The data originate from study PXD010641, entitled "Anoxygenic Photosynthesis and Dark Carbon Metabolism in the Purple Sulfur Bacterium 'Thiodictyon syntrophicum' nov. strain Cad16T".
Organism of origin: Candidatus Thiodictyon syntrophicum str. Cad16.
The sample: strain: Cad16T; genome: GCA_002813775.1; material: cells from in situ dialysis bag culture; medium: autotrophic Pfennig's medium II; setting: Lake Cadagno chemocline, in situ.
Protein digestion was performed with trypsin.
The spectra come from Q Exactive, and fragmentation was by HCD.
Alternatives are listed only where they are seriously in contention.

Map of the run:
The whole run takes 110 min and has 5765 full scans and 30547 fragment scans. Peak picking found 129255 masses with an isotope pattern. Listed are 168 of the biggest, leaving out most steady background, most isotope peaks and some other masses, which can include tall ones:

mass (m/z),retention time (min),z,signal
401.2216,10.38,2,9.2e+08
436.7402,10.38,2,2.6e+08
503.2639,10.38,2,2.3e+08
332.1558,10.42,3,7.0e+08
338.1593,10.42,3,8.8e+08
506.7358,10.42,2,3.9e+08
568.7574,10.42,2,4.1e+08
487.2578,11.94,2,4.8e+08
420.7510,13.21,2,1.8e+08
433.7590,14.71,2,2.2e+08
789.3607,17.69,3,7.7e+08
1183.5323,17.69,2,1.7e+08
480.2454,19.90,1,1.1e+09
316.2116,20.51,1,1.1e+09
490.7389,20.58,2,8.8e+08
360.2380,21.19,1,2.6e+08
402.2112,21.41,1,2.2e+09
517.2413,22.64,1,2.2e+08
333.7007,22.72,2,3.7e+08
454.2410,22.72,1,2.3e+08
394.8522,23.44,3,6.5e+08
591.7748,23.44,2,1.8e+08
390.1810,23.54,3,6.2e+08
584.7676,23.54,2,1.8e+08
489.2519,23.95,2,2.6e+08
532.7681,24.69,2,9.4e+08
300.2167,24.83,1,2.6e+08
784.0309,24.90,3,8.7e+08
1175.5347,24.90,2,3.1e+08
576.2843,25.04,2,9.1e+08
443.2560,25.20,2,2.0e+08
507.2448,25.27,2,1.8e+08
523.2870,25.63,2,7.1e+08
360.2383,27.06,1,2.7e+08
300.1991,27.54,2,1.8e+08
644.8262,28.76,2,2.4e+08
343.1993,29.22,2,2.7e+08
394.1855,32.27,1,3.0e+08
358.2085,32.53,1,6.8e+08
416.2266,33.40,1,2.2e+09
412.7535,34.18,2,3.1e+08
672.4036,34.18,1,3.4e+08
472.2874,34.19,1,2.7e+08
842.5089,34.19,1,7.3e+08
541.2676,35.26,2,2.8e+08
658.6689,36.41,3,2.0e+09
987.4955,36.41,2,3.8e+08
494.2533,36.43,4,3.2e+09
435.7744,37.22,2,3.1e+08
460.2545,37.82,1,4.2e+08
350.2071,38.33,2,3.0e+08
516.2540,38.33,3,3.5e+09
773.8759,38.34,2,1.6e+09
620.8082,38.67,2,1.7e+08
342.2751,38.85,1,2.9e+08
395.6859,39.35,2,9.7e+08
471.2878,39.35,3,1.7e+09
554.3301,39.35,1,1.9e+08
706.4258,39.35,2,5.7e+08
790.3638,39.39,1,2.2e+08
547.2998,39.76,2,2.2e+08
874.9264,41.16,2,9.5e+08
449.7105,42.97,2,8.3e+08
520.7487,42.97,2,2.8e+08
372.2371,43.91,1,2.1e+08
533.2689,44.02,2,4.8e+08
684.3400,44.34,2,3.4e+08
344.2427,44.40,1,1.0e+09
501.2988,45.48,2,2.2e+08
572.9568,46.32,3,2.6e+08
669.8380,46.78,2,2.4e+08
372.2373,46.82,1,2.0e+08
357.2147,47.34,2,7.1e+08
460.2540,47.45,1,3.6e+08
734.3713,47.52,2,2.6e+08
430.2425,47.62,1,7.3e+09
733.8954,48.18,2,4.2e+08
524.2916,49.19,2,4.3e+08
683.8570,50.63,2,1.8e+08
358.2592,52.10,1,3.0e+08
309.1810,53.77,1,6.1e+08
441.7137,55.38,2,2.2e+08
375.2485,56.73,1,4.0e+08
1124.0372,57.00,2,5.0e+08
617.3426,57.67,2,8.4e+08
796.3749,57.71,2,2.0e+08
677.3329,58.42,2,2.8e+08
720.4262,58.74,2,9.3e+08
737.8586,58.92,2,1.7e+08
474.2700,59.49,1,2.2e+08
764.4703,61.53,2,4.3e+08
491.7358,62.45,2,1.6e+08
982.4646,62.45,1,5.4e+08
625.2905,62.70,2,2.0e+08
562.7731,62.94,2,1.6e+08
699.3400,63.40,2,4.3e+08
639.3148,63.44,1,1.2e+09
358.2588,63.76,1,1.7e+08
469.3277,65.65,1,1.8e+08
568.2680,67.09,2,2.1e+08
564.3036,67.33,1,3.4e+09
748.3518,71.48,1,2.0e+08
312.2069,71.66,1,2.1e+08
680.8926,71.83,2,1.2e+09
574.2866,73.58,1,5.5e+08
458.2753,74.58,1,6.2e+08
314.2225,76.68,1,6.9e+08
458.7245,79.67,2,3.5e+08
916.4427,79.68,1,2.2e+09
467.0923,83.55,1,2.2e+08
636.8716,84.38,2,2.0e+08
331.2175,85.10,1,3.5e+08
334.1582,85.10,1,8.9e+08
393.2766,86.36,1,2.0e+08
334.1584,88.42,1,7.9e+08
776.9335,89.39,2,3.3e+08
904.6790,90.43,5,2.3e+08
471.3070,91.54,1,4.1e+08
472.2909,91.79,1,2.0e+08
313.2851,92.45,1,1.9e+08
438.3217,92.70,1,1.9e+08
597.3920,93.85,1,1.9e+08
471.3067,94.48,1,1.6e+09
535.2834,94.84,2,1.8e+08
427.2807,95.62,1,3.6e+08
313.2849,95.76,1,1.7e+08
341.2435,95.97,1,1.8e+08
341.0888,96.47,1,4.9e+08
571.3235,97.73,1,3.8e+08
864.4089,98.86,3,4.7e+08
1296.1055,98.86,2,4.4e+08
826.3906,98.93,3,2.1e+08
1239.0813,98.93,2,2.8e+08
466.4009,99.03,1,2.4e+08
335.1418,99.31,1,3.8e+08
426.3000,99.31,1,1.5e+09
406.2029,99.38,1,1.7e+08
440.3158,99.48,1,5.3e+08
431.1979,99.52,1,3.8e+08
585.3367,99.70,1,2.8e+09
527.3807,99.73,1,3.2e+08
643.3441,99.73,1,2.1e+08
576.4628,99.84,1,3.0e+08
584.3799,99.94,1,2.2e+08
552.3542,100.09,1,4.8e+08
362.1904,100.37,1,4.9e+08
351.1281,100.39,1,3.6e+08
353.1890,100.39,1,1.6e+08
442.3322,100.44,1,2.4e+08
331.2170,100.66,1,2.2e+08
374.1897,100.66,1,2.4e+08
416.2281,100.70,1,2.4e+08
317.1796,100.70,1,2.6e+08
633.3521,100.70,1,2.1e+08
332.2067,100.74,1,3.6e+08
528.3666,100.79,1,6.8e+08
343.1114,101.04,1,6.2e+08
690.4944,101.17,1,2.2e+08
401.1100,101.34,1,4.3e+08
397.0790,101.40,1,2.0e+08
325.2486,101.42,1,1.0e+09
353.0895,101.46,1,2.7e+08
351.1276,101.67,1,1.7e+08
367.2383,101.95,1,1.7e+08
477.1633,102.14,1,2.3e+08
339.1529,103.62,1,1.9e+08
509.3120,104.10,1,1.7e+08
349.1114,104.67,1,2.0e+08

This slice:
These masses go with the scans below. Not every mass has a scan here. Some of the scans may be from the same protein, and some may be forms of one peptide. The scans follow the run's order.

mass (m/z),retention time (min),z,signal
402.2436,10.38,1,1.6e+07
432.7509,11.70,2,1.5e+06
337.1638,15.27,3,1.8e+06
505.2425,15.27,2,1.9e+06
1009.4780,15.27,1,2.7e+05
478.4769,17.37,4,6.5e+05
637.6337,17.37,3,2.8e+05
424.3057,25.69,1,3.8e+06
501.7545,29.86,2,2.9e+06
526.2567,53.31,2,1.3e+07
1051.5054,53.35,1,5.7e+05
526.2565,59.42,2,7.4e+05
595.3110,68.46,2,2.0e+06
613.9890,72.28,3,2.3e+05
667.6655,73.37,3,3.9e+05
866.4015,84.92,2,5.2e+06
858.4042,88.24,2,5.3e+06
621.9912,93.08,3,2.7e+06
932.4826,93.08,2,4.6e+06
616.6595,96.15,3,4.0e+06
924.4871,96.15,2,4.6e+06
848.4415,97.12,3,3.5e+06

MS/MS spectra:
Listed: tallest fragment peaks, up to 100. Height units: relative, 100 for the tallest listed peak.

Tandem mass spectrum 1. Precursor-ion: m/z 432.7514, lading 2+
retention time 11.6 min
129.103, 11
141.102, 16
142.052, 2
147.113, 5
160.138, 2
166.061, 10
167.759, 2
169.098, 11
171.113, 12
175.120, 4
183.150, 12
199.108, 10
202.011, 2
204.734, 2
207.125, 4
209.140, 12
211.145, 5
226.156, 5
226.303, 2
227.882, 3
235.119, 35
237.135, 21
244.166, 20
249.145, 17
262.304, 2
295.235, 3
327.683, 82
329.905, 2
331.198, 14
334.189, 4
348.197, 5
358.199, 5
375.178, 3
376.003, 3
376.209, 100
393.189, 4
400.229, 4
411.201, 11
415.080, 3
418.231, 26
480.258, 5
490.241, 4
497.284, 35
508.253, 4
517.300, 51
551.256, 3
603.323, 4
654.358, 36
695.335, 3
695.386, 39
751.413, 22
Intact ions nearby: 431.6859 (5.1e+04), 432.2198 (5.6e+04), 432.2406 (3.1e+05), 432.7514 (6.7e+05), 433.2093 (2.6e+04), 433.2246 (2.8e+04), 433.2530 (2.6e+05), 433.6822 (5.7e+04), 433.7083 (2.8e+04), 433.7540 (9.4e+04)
Matched peaks: 376.21 is y7++, 327.68 is y6++, 517.30 is y5, 654.36 is y6, 235.12 is internal-PH, 418.23 is y4, 751.41 is y7, 237.14 is internal-HV, 244.17 is y2, 331.20 is y3, 209.14 is internal-HV-CO, 183.15 is a2, 129.10 is y1-H2O, 411.20 is internal-HVSS, 147.11 is y1, 211.15 is b2, 226.16 is y2-H2O, 207.13 is internal-PH-CO, 334.19 is internal-PHV, 508.25 is internal-PHVSS, 603.32 is b6-H2O
Possible peptides:
  IPHVSSPK, probability 99%
From: Glutamine synthetase (THSYN_00045, A0A2K8U1V3, Candidatus Thiodictyon)

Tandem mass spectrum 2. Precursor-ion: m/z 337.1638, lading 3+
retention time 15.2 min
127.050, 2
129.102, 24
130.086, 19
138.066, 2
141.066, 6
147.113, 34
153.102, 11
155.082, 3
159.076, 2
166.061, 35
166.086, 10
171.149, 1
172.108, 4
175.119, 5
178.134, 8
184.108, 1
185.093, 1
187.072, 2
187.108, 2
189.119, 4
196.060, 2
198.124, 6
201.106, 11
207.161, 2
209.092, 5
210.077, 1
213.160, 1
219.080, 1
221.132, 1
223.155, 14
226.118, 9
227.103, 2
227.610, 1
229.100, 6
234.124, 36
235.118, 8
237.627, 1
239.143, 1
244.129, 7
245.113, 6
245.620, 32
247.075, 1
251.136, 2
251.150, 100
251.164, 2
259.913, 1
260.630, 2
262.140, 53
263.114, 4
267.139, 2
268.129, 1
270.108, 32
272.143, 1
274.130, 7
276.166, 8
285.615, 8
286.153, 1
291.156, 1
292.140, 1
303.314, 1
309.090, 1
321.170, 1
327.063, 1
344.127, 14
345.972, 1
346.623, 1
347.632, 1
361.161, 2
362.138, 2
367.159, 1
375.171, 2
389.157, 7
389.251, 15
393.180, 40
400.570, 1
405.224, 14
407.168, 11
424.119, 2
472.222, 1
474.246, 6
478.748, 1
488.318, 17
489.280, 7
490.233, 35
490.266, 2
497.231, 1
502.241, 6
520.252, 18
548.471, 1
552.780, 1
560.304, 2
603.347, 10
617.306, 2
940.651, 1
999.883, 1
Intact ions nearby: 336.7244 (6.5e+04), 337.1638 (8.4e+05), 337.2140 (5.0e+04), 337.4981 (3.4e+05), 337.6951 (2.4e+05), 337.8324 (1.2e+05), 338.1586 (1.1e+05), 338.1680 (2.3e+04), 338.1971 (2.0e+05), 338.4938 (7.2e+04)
Matched peaks: 251.15 is b2, 262.14 is y2, 393.18 is y3, 490.23 is y4, 147.11 is y1, 270.11 is internal-PGD, 245.62 is y4++, 129.10 is y1-H2O, 130.09 is y1-NH3, 520.25 is b5, 405.22 is b4, 223.16 is a2, 344.13 is internal-DPM, 407.17 is internal-HPGD, 201.11 is internal-PM-CO, 235.12 is internal-HP, 244.13 is y2-H2O, 245.11 is y2-NH3, 229.10 is internal-PM, 502.24 is b5-H2O, 155.08 is internal-PG, 260.63 is b5++, 617.31 is b6, 375.17 is y3-H2O, 219.08 is internal-MD-CO, 472.22 is y4-H2O, 247.08 is internal-MD, 292.14 is internal-HPG, 367.16 is internal-PGDP
Possible peptides:
  IHPGDPMDK, probability 99%
From: Glutamine synthetase (THSYN_00045, A0A2K8U1V3, Candidatus Thiodictyon)

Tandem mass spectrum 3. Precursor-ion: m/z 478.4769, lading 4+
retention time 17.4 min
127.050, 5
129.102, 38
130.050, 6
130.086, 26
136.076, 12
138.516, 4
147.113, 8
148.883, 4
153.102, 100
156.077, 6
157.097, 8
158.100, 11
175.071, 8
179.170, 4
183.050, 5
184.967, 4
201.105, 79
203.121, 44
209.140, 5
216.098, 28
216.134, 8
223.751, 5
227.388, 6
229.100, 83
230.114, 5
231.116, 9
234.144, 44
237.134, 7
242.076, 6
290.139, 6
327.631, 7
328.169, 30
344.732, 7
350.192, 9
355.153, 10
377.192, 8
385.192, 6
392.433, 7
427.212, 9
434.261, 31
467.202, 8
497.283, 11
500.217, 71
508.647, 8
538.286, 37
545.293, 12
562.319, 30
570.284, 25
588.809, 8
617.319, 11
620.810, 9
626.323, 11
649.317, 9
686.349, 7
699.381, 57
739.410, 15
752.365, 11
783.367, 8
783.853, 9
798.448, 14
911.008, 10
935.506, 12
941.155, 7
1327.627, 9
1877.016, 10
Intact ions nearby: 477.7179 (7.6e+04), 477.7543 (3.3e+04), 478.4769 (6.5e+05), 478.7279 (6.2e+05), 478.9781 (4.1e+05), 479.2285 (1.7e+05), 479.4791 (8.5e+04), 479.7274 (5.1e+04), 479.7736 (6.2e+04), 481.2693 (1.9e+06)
Matched peaks: 229.10 is b2, 201.11 is a2, 500.22 is b5, 699.38 is y6, 203.12 is internal-MV-CO, 234.14 is y2, 129.10 is y1-H2O, 538.29 is y10-CH4SO++, 434.26 is y4, 562.32 is y5, 328.17 is b3, 216.10 is internal-QS, 130.09 is y1-NH3, 570.28 is y10++, 798.45 is y7, 935.51 is y8, 545.29 is y5-NH3, 617.32 is y12-CH4SO++, 350.19 is y6++, 649.32 is y12++, 783.85 is y15-NH3++, 620.81 is y11++, 231.12 is internal-MV, 216.13 is y2-H2O, 147.11 is y1, 157.10 is internal-VG, 588.81 is y11-CH4SO++, 783.37 is y15-H2O++, 237.13 is internal-HV, 385.19 is b4, 209.14 is internal-HV-CO
Possible peptides:
  PMVGDNGTGM(ox)HVHQSLSK, probability 99%
From: Glutamine synthetase (THSYN_00045, A0A2K8U1V3, Candidatus Thiodictyon)

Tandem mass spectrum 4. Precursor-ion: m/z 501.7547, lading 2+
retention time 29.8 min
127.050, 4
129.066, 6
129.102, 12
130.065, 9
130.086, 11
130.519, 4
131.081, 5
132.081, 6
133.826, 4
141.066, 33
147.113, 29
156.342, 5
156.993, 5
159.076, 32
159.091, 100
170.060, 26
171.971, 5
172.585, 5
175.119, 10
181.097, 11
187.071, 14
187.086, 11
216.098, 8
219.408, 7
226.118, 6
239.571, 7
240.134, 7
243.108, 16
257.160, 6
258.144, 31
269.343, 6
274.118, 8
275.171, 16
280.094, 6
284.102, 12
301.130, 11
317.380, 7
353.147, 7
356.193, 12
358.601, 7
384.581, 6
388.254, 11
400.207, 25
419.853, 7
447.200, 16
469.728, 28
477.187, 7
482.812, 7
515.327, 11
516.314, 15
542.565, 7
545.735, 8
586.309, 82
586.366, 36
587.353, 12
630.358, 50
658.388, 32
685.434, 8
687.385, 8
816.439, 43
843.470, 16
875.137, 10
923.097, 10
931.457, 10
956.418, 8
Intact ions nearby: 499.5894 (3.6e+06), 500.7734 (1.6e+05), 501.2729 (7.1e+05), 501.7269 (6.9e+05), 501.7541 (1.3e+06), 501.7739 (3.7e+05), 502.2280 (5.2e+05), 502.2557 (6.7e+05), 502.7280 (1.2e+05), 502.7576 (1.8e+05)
Matched peaks: 159.09 is Imm-W, 630.36 is y5, 816.44 is y6, 159.08 is a2, 258.14 is y2-NH3, 147.11 is y1, 400.21 is y6-NH3++, 275.17 is y2, 516.31 is y4, 187.07 is b2, 356.19 is internal-NQI, 129.10 is y1-H2O, 388.25 is y3, 130.09 is y1-NH3, 931.46 is y7, 257.16 is y2-H2O
Possible peptides:
  ADWNQIQK, probability 99%
From: Glutamine synthetase (THSYN_00045, A0A2K8U1V3, Candidatus Thiodictyon)

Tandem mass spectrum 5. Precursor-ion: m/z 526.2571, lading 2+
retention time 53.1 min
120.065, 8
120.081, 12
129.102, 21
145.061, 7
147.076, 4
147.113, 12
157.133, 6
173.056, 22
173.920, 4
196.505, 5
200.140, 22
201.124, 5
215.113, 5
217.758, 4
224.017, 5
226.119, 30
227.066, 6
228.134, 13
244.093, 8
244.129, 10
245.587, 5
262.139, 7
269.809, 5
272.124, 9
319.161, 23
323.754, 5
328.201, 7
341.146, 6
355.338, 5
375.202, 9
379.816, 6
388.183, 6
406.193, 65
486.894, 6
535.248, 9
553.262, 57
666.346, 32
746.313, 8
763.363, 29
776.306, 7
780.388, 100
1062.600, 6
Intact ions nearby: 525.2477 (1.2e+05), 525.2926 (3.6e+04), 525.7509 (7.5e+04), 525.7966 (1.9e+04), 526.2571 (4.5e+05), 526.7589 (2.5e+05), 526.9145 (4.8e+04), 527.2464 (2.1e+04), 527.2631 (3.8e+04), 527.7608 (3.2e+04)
Matched peaks: 780.39 is y7, 406.19 is y4, 553.26 is y5, 666.35 is y6, 763.36 is y7-NH3, 319.16 is y3, 200.14 is internal-NL-CO, 173.06 is b2, 129.10 is y1-H2O, 228.13 is internal-NL, 120.08 is Imm-F, 147.11 is y1, 244.13 is a3, 272.12 is b3, 535.25 is y5-H2O, 375.20 is internal-NLF, 262.14 is y2, 145.06 is a2, 388.18 is y4-H2O
Possible peptides:
  DGVNLFSGDK, probability 99%
From: Glutamine synthetase (THSYN_00045, A0A2K8U1V3, Candidatus Thiodictyon)

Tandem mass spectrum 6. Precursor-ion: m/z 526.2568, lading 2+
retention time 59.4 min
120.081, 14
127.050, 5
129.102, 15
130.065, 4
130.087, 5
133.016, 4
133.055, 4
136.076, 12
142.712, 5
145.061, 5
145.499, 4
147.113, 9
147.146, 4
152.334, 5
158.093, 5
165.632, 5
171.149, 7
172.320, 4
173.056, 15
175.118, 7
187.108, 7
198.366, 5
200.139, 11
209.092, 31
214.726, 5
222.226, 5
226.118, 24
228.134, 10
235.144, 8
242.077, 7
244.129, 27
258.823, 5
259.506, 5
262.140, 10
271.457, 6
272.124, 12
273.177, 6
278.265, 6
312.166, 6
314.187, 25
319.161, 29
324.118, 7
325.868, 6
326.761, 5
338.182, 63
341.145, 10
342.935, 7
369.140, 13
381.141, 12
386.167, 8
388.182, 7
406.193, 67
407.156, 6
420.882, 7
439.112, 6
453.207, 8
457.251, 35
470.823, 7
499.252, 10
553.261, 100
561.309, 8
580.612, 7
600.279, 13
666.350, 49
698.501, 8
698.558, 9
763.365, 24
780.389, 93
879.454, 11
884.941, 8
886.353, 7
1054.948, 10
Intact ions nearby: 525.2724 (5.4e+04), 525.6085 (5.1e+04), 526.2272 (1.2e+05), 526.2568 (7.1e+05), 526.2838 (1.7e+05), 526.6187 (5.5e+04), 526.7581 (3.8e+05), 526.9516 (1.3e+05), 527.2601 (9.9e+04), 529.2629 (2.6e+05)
The same precursor as scan 5, but 6 min later. The peaks in common include that scan's b3, y1, y2, y3, y4, y5, y6 and y7.
Matched peaks: 553.26 is y5, 780.39 is y7, 406.19 is y4, 666.35 is y6, 319.16 is y3, 244.13 is a3, 763.37 is y7-NH3, 173.06 is b2, 129.10 is y1-H2O, 120.08 is Imm-F, 369.14 is b4-NH3, 272.12 is b3, 200.14 is internal-NL-CO, 879.45 is y8, 262.14 is y2, 499.25 is b5, 228.13 is internal-NL, 147.11 is y1, 386.17 is b4, 388.18 is y4-H2O, 407.16 is internal-FSGD, 145.06 is a2, 130.09 is y1-NH3
Possible peptides:
  DGVNLFSGDK, probability 99%
From: Glutamine synthetase (THSYN_00045, A0A2K8U1V3, Candidatus Thiodictyon)

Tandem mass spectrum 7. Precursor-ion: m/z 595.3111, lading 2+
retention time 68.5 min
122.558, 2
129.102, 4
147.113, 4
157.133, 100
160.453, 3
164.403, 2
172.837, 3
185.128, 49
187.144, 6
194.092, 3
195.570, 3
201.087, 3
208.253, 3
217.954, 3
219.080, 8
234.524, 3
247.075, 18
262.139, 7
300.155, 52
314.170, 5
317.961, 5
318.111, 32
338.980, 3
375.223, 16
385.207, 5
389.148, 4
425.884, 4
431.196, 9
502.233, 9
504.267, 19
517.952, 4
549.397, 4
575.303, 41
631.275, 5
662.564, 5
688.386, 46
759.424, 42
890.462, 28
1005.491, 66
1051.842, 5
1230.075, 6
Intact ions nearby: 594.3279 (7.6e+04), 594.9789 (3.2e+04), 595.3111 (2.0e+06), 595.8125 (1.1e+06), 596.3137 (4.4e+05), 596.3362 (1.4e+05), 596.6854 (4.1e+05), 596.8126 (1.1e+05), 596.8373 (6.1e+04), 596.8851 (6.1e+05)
Matched peaks: 157.13 is a2, 1005.49 is y9, 300.16 is b3, 185.13 is b2, 688.39 is y6, 759.42 is y7, 575.30 is y5, 318.11 is internal-DMA, 890.46 is y8, 504.27 is y4, 247.08 is internal-DM, 375.22 is y3, 431.20 is b4, 502.23 is b5, 219.08 is internal-DM-CO, 262.14 is y2, 314.17 is internal-LAE, 385.21 is internal-ALAE, 129.10 is y1-H2O, 147.11 is y1, 201.09 is internal-AE
Possible peptides:
  ALDMALAELDK, probability 99%
From: Glutamine synthetase (THSYN_00045, A0A2K8U1V3, Candidatus Thiodictyon)

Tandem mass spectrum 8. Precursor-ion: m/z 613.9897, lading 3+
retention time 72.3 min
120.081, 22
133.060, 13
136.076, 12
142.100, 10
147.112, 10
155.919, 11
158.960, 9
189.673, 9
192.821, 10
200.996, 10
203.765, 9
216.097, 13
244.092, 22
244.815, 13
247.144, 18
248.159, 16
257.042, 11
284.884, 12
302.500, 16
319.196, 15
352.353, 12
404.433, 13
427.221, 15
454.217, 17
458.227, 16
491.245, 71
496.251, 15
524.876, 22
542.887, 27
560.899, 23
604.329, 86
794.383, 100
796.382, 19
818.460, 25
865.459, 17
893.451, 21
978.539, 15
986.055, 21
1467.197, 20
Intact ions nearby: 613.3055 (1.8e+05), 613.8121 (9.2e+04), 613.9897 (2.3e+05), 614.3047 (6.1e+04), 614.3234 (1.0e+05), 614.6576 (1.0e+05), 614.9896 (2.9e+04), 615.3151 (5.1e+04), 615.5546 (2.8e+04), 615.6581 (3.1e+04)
Matched peaks: 794.38 is b6, 604.33 is y6, 491.25 is y5, 818.46 is y8, 244.09 is internal-GDA, 120.08 is Imm-F, 893.45 is b7, 865.46 is a7, 248.16 is y2, 319.20 is y3, 427.22 is internal-PTEV, 136.08 is Imm-Y, 147.11 is y1
Possible peptides:
  YFRPTEVETLLGDATK, probability 99%
From: GDP-mannose 4,6-dehydratase (gmd, A0A2K8UG26, Candidatus Thiodictyon)

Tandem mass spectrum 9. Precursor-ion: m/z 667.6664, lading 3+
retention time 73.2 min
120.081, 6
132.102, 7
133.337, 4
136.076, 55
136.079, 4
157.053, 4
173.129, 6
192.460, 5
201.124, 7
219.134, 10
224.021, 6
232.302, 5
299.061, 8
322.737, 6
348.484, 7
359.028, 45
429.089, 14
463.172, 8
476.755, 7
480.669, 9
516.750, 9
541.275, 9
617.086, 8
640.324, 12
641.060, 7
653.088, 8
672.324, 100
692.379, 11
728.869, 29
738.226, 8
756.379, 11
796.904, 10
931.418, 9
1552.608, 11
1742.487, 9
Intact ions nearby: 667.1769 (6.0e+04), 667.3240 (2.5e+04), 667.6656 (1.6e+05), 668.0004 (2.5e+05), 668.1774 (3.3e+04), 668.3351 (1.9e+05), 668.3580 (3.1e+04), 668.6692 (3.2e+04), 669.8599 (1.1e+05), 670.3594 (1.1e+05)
Matched peaks: 672.32 is b11++, 136.08 is Imm-Y, 728.87 is b12++, 756.38 is b6, 692.38 is b6-CH4SO, 219.13 is y2, 541.28 is b9++, 201.12 is y2-H2O, 476.76 is b8++, 132.10 is y1, 120.08 is Imm-F
Possible peptides:
  LRM(ox)TTHPVEFDLYYSL, probability 90%
From: Glutamine synthetase (THSYN_00045, A0A2K8U1V3, Candidatus Thiodictyon)

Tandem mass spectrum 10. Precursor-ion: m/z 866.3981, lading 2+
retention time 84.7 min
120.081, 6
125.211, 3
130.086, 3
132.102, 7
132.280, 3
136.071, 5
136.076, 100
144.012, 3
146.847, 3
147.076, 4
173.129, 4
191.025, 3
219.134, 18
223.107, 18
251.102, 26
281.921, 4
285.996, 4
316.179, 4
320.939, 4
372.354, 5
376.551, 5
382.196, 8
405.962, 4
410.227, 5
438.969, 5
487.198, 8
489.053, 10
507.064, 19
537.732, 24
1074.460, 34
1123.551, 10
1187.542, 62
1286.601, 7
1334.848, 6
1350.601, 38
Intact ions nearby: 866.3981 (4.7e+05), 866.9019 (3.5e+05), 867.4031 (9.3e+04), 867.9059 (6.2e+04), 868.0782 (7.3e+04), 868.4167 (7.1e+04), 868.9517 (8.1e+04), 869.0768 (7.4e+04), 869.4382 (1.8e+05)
Relative to scan 9, this peptide measures about 269.20 Da lighter. Shared peaks include that scan's y1 and y2. Moved by the same mass, divided by the ion's charge: that scan's b11++ to 537.73 (b9++ here).
Matched peaks: 136.08 is Imm-Y, 1187.54 is b10, 1350.60 is b11, 1074.46 is b9, 251.10 is internal-YS, 537.73 is b9++, 219.13 is y2, 223.11 is internal-YS-CO, 382.20 is y3, 487.20 is b4, 132.10 is y1, 1286.60 is b11-CH4SO, 120.08 is Imm-F
Possible peptides:
  M(ox)TTHPVEFDLYYSL, probability 90%
From: Glutamine synthetase (THSYN_00045, A0A2K8U1V3, Candidatus Thiodictyon)

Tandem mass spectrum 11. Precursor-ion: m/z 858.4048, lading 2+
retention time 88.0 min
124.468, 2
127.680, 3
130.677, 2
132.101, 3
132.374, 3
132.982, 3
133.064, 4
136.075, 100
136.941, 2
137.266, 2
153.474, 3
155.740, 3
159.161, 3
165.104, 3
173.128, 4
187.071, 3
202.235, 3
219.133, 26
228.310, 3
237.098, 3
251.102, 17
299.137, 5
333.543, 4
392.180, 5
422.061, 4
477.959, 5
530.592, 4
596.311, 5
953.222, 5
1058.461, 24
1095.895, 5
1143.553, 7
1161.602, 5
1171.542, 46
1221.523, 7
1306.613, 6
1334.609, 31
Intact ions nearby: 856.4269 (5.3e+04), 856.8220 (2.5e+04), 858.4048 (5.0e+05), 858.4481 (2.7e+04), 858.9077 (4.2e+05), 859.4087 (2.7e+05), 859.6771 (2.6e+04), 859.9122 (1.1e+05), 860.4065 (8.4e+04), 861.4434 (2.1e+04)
Against scan 10, the neutral mass is about 15.99 Da lighter. Shared peaks include scan 10's y1 and y2. Shifted by that mass: scan 10's b9 to 1058.46, b10 to 1171.54, b11 to 1334.61.
Matched peaks: 136.08 is Imm-Y, 1171.54 is b10, 1334.61 is b11, 219.13 is y2, 1058.46 is b9, 251.10 is internal-YS, 1143.55 is a10, 1306.61 is a11, 392.18 is internal-DLY, 132.10 is y1
Possible peptides:
  MTTHPVEFDLYYSL, probability 90%
From: Glutamine synthetase (THSYN_00045, A0A2K8U1V3, Candidatus Thiodictyon)

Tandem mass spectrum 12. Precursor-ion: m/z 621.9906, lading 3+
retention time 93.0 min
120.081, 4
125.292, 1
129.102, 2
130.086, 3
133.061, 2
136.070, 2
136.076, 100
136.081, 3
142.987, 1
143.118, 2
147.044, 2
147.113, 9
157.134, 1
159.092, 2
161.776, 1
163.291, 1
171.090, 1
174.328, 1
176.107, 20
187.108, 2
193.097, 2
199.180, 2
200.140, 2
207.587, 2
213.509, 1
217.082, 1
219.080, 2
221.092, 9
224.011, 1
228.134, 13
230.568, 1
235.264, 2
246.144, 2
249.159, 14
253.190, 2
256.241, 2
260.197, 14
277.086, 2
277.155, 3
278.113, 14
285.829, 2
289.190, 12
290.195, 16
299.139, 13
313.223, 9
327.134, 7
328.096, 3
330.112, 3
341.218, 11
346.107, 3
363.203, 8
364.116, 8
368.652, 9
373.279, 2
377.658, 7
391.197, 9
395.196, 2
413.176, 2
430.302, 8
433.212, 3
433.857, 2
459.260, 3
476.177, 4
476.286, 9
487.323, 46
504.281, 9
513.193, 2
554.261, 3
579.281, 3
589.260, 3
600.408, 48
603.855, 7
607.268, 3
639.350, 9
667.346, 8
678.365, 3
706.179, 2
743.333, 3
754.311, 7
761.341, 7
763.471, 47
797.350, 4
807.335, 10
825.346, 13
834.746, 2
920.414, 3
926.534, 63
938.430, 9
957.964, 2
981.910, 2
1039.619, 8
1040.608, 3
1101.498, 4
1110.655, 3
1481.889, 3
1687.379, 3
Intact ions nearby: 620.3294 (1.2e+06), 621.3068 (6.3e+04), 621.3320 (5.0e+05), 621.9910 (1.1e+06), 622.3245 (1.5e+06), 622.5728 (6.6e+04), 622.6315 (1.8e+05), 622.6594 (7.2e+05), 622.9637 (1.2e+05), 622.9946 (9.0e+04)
Matched peaks: 136.08 is Imm-Y, 926.53 is y8, 600.41 is y6, 763.47 is y7, 487.32 is y5, 260.20 is y2, 249.16 is internal-LY-CO, 278.11 is b3, 299.14 is internal-YY-CO, 825.35 is b8, 228.13 is internal-GGL, 341.22 is internal-IGGI, 807.34 is b8-H2O, 221.09 is b2, 391.20 is b4, 147.11 is y1, 938.43 is b9, 1039.62 is y9, 364.12 is internal-SEM(ox), 430.30 is y4, 363.20 is a4, 754.31 is b7, 761.34 is b8-CH4SO, 327.13 is internal-YY, 797.35 is a8, 1101.50 is b10, 607.27 is b6, 920.41 is b9-H2O, 579.28 is a6, 1110.66 is y10, 130.09 is y1-NH3, 346.11 is internal-SEM(ox)-H2O, 589.26 is b6-H2O, 277.16 is internal-LY, 193.10 is a2, 373.28 is y3, 277.09 is internal-EM(ox), 219.08 is internal-M(ox)A, 129.10 is y1-H2O, 217.08 is internal-SE
Possible peptides:
  YGGLSEM(ox)ALYYIGGIIK, probability 99%
From: Glutamine synthetase (THSYN_00045, A0A2K8U1V3, Candidatus Thiodictyon)

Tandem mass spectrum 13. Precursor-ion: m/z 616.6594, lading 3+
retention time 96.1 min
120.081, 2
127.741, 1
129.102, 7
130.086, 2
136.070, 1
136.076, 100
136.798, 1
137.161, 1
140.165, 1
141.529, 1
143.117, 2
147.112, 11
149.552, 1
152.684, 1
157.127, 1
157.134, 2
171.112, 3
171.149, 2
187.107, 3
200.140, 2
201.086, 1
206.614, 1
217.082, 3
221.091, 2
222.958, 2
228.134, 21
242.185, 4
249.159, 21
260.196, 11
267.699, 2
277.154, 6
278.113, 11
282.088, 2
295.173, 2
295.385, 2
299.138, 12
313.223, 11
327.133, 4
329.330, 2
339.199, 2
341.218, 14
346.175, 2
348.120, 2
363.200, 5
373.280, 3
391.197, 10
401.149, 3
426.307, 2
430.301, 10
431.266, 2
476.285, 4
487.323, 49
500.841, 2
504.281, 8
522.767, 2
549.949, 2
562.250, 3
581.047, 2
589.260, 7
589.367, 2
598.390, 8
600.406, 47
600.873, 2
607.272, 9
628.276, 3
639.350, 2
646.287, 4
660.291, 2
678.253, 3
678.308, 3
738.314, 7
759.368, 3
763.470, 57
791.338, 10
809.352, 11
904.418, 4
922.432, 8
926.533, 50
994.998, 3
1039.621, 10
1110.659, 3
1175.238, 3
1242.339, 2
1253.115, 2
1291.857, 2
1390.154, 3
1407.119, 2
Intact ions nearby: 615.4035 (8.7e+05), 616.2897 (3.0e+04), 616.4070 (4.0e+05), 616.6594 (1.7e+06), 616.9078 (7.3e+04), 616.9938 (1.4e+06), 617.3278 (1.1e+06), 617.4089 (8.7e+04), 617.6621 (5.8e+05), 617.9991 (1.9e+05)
Relative to scan 12, this peptide measures about 15.99 Da lighter. Shared peaks include scan 12's y3, y4, y5, y6, y7, y8, y9 and y10. Moved by the same mass: that scan's b7 to 738.31, b8 to 809.35, b9 to 922.43.
Matched peaks: 136.08 is Imm-Y, 763.47 is y7, 926.53 is y8, 487.32 is y5, 600.41 is y6, 228.13 is internal-GGL, 249.16 is internal-LY-CO, 341.22 is internal-IGGI, 299.14 is internal-YY-CO, 260.20 is y2, 809.35 is b8, 278.11 is b3, 147.11 is y1, 791.34 is b8-H2O, 430.30 is y4, 391.20 is b4, 1039.62 is y9, 607.27 is b6, 922.43 is b9, 589.26 is b6-H2O, 129.10 is y1-H2O, 738.31 is b7, 277.15 is internal-LY, 363.20 is a4, 327.13 is internal-YY, 242.19 is y2-H2O, 904.42 is b9-H2O, 373.28 is y3, 1110.66 is y10, 217.08 is internal-SE, 171.11 is internal-GL, 143.12 is internal-GL-CO, 348.12 is internal-SEM, 221.09 is b2, 130.09 is y1-NH3
Possible peptides:
  YGGLSEMALYYIGGIIK, probability 99%
From: Glutamine synthetase (THSYN_00045, A0A2K8U1V3, Candidatus Thiodictyon)

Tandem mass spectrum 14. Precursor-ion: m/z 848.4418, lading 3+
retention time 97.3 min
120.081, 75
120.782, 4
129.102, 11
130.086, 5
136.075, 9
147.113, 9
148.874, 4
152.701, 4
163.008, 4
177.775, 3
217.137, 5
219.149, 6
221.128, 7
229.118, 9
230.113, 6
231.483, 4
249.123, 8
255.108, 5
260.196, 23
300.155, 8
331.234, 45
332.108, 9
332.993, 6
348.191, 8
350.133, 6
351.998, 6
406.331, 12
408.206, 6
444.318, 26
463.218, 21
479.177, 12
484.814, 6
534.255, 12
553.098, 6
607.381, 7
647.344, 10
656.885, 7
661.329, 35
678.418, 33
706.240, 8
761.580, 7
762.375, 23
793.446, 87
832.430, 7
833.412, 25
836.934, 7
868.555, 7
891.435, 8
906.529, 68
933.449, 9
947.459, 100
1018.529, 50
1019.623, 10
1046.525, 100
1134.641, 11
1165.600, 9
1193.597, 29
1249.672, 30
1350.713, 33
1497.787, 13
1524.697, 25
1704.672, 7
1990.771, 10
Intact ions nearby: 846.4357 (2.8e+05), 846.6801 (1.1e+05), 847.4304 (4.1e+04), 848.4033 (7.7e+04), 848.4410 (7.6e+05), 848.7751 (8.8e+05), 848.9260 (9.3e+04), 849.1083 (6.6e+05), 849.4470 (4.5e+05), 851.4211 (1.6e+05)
Matched peaks: 1046.53 is b10, 947.46 is b9, 793.45 is y7, 120.08 is Imm-F, 906.53 is y8, 1018.53 is a10, 331.23 is y3, 661.33 is b5, 1350.71 is y12, 678.42 is y6, 1249.67 is y11, 1193.60 is b11, 444.32 is y4, 1524.70 is b14, 833.41 is b7, 260.20 is y2, 762.38 is b6, 463.22 is internal-VFTD, 1497.79 is y13, 479.18 is internal-FTDD, 129.10 is y1-H2O, 1134.64 is y10, 332.11 is internal-TDD, 136.08 is Imm-Y, 933.45 is b17++, 229.12 is internal-DL, 1165.60 is a11, 147.11 is y1, 348.19 is internal-VFT, 300.16 is internal-IDA, 249.12 is internal-FT, 607.38 is y5, 221.13 is internal-FT-CO, 408.21 is b7-H2O++, 350.13 is internal-DAY, 230.11 is internal-TAG, 255.11 is b2-NH3, 130.09 is y1-NH3
Possible peptides:
  DREFLTAGGVFTDDLIDAYIALK, probability 99%
From: Glutamine synthetase (THSYN_00045, A0A2K8U1V3, Candidatus Thiodictyon)

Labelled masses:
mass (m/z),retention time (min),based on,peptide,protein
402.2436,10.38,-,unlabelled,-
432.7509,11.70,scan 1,IPHVSSPK,Glutamine synthetase (A0A2K8U1V3)
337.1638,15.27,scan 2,IHPGDPMDK,Glutamine synthetase (A0A2K8U1V3)
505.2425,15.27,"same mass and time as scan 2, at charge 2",IHPGDPMDK,Glutamine synthetase (A0A2K8U1V3)
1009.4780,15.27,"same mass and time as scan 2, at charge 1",IHPGDPMDK,Glutamine synthetase (A0A2K8U1V3)
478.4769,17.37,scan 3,PMVGDNGTGM(ox)HVHQSLSK,Glutamine synthetase (A0A2K8U1V3)
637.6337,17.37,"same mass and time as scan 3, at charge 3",PMVGDNGTGM(ox)HVHQSLSK,Glutamine synthetase (A0A2K8U1V3)
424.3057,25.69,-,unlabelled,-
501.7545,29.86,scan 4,ADWNQIQK,Glutamine synthetase (A0A2K8U1V3)
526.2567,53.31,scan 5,DGVNLFSGDK,Glutamine synthetase (A0A2K8U1V3)
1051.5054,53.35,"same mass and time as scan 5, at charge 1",DGVNLFSGDK,Glutamine synthetase (A0A2K8U1V3)
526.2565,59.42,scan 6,DGVNLFSGDK,Glutamine synthetase (A0A2K8U1V3)
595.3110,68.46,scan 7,ALDMALAELDK,Glutamine synthetase (A0A2K8U1V3)
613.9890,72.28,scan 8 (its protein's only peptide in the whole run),YFRPTEVETLLGDATK,gmd (rests on one peptide)
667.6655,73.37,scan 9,LRM(ox)TTHPVEFDLYYSL,Glutamine synthetase (A0A2K8U1V3)
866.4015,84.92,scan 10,M(ox)TTHPVEFDLYYSL,Glutamine synthetase (A0A2K8U1V3)
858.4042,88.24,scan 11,MTTHPVEFDLYYSL,Glutamine synthetase (A0A2K8U1V3)
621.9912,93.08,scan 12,YGGLSEM(ox)ALYYIGGIIK,Glutamine synthetase (A0A2K8U1V3)
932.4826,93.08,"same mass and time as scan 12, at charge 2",YGGLSEM(ox)ALYYIGGIIK,Glutamine synthetase (A0A2K8U1V3)
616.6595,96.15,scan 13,YGGLSEMALYYIGGIIK,Glutamine synthetase (A0A2K8U1V3)
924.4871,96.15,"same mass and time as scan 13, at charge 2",YGGLSEMALYYIGGIIK,Glutamine synthetase (A0A2K8U1V3)
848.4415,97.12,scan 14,DREFLTAGGVFTDDLIDAYIALK,Glutamine synthetase (A0A2K8U1V3)

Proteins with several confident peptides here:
- Scans 1, 2, 3, 4, 5, 6, 7, 9, 10, 11, 12, 13 and 14: 10 peptides of Glutamine synthetase (THSYN_00045, A0A2K8U1V3, Candidatus Thiodictyon). These scans cover residues 231-238, 258-302, 344-351, 385-393, 412-445 and 452-467 of its 467 residues.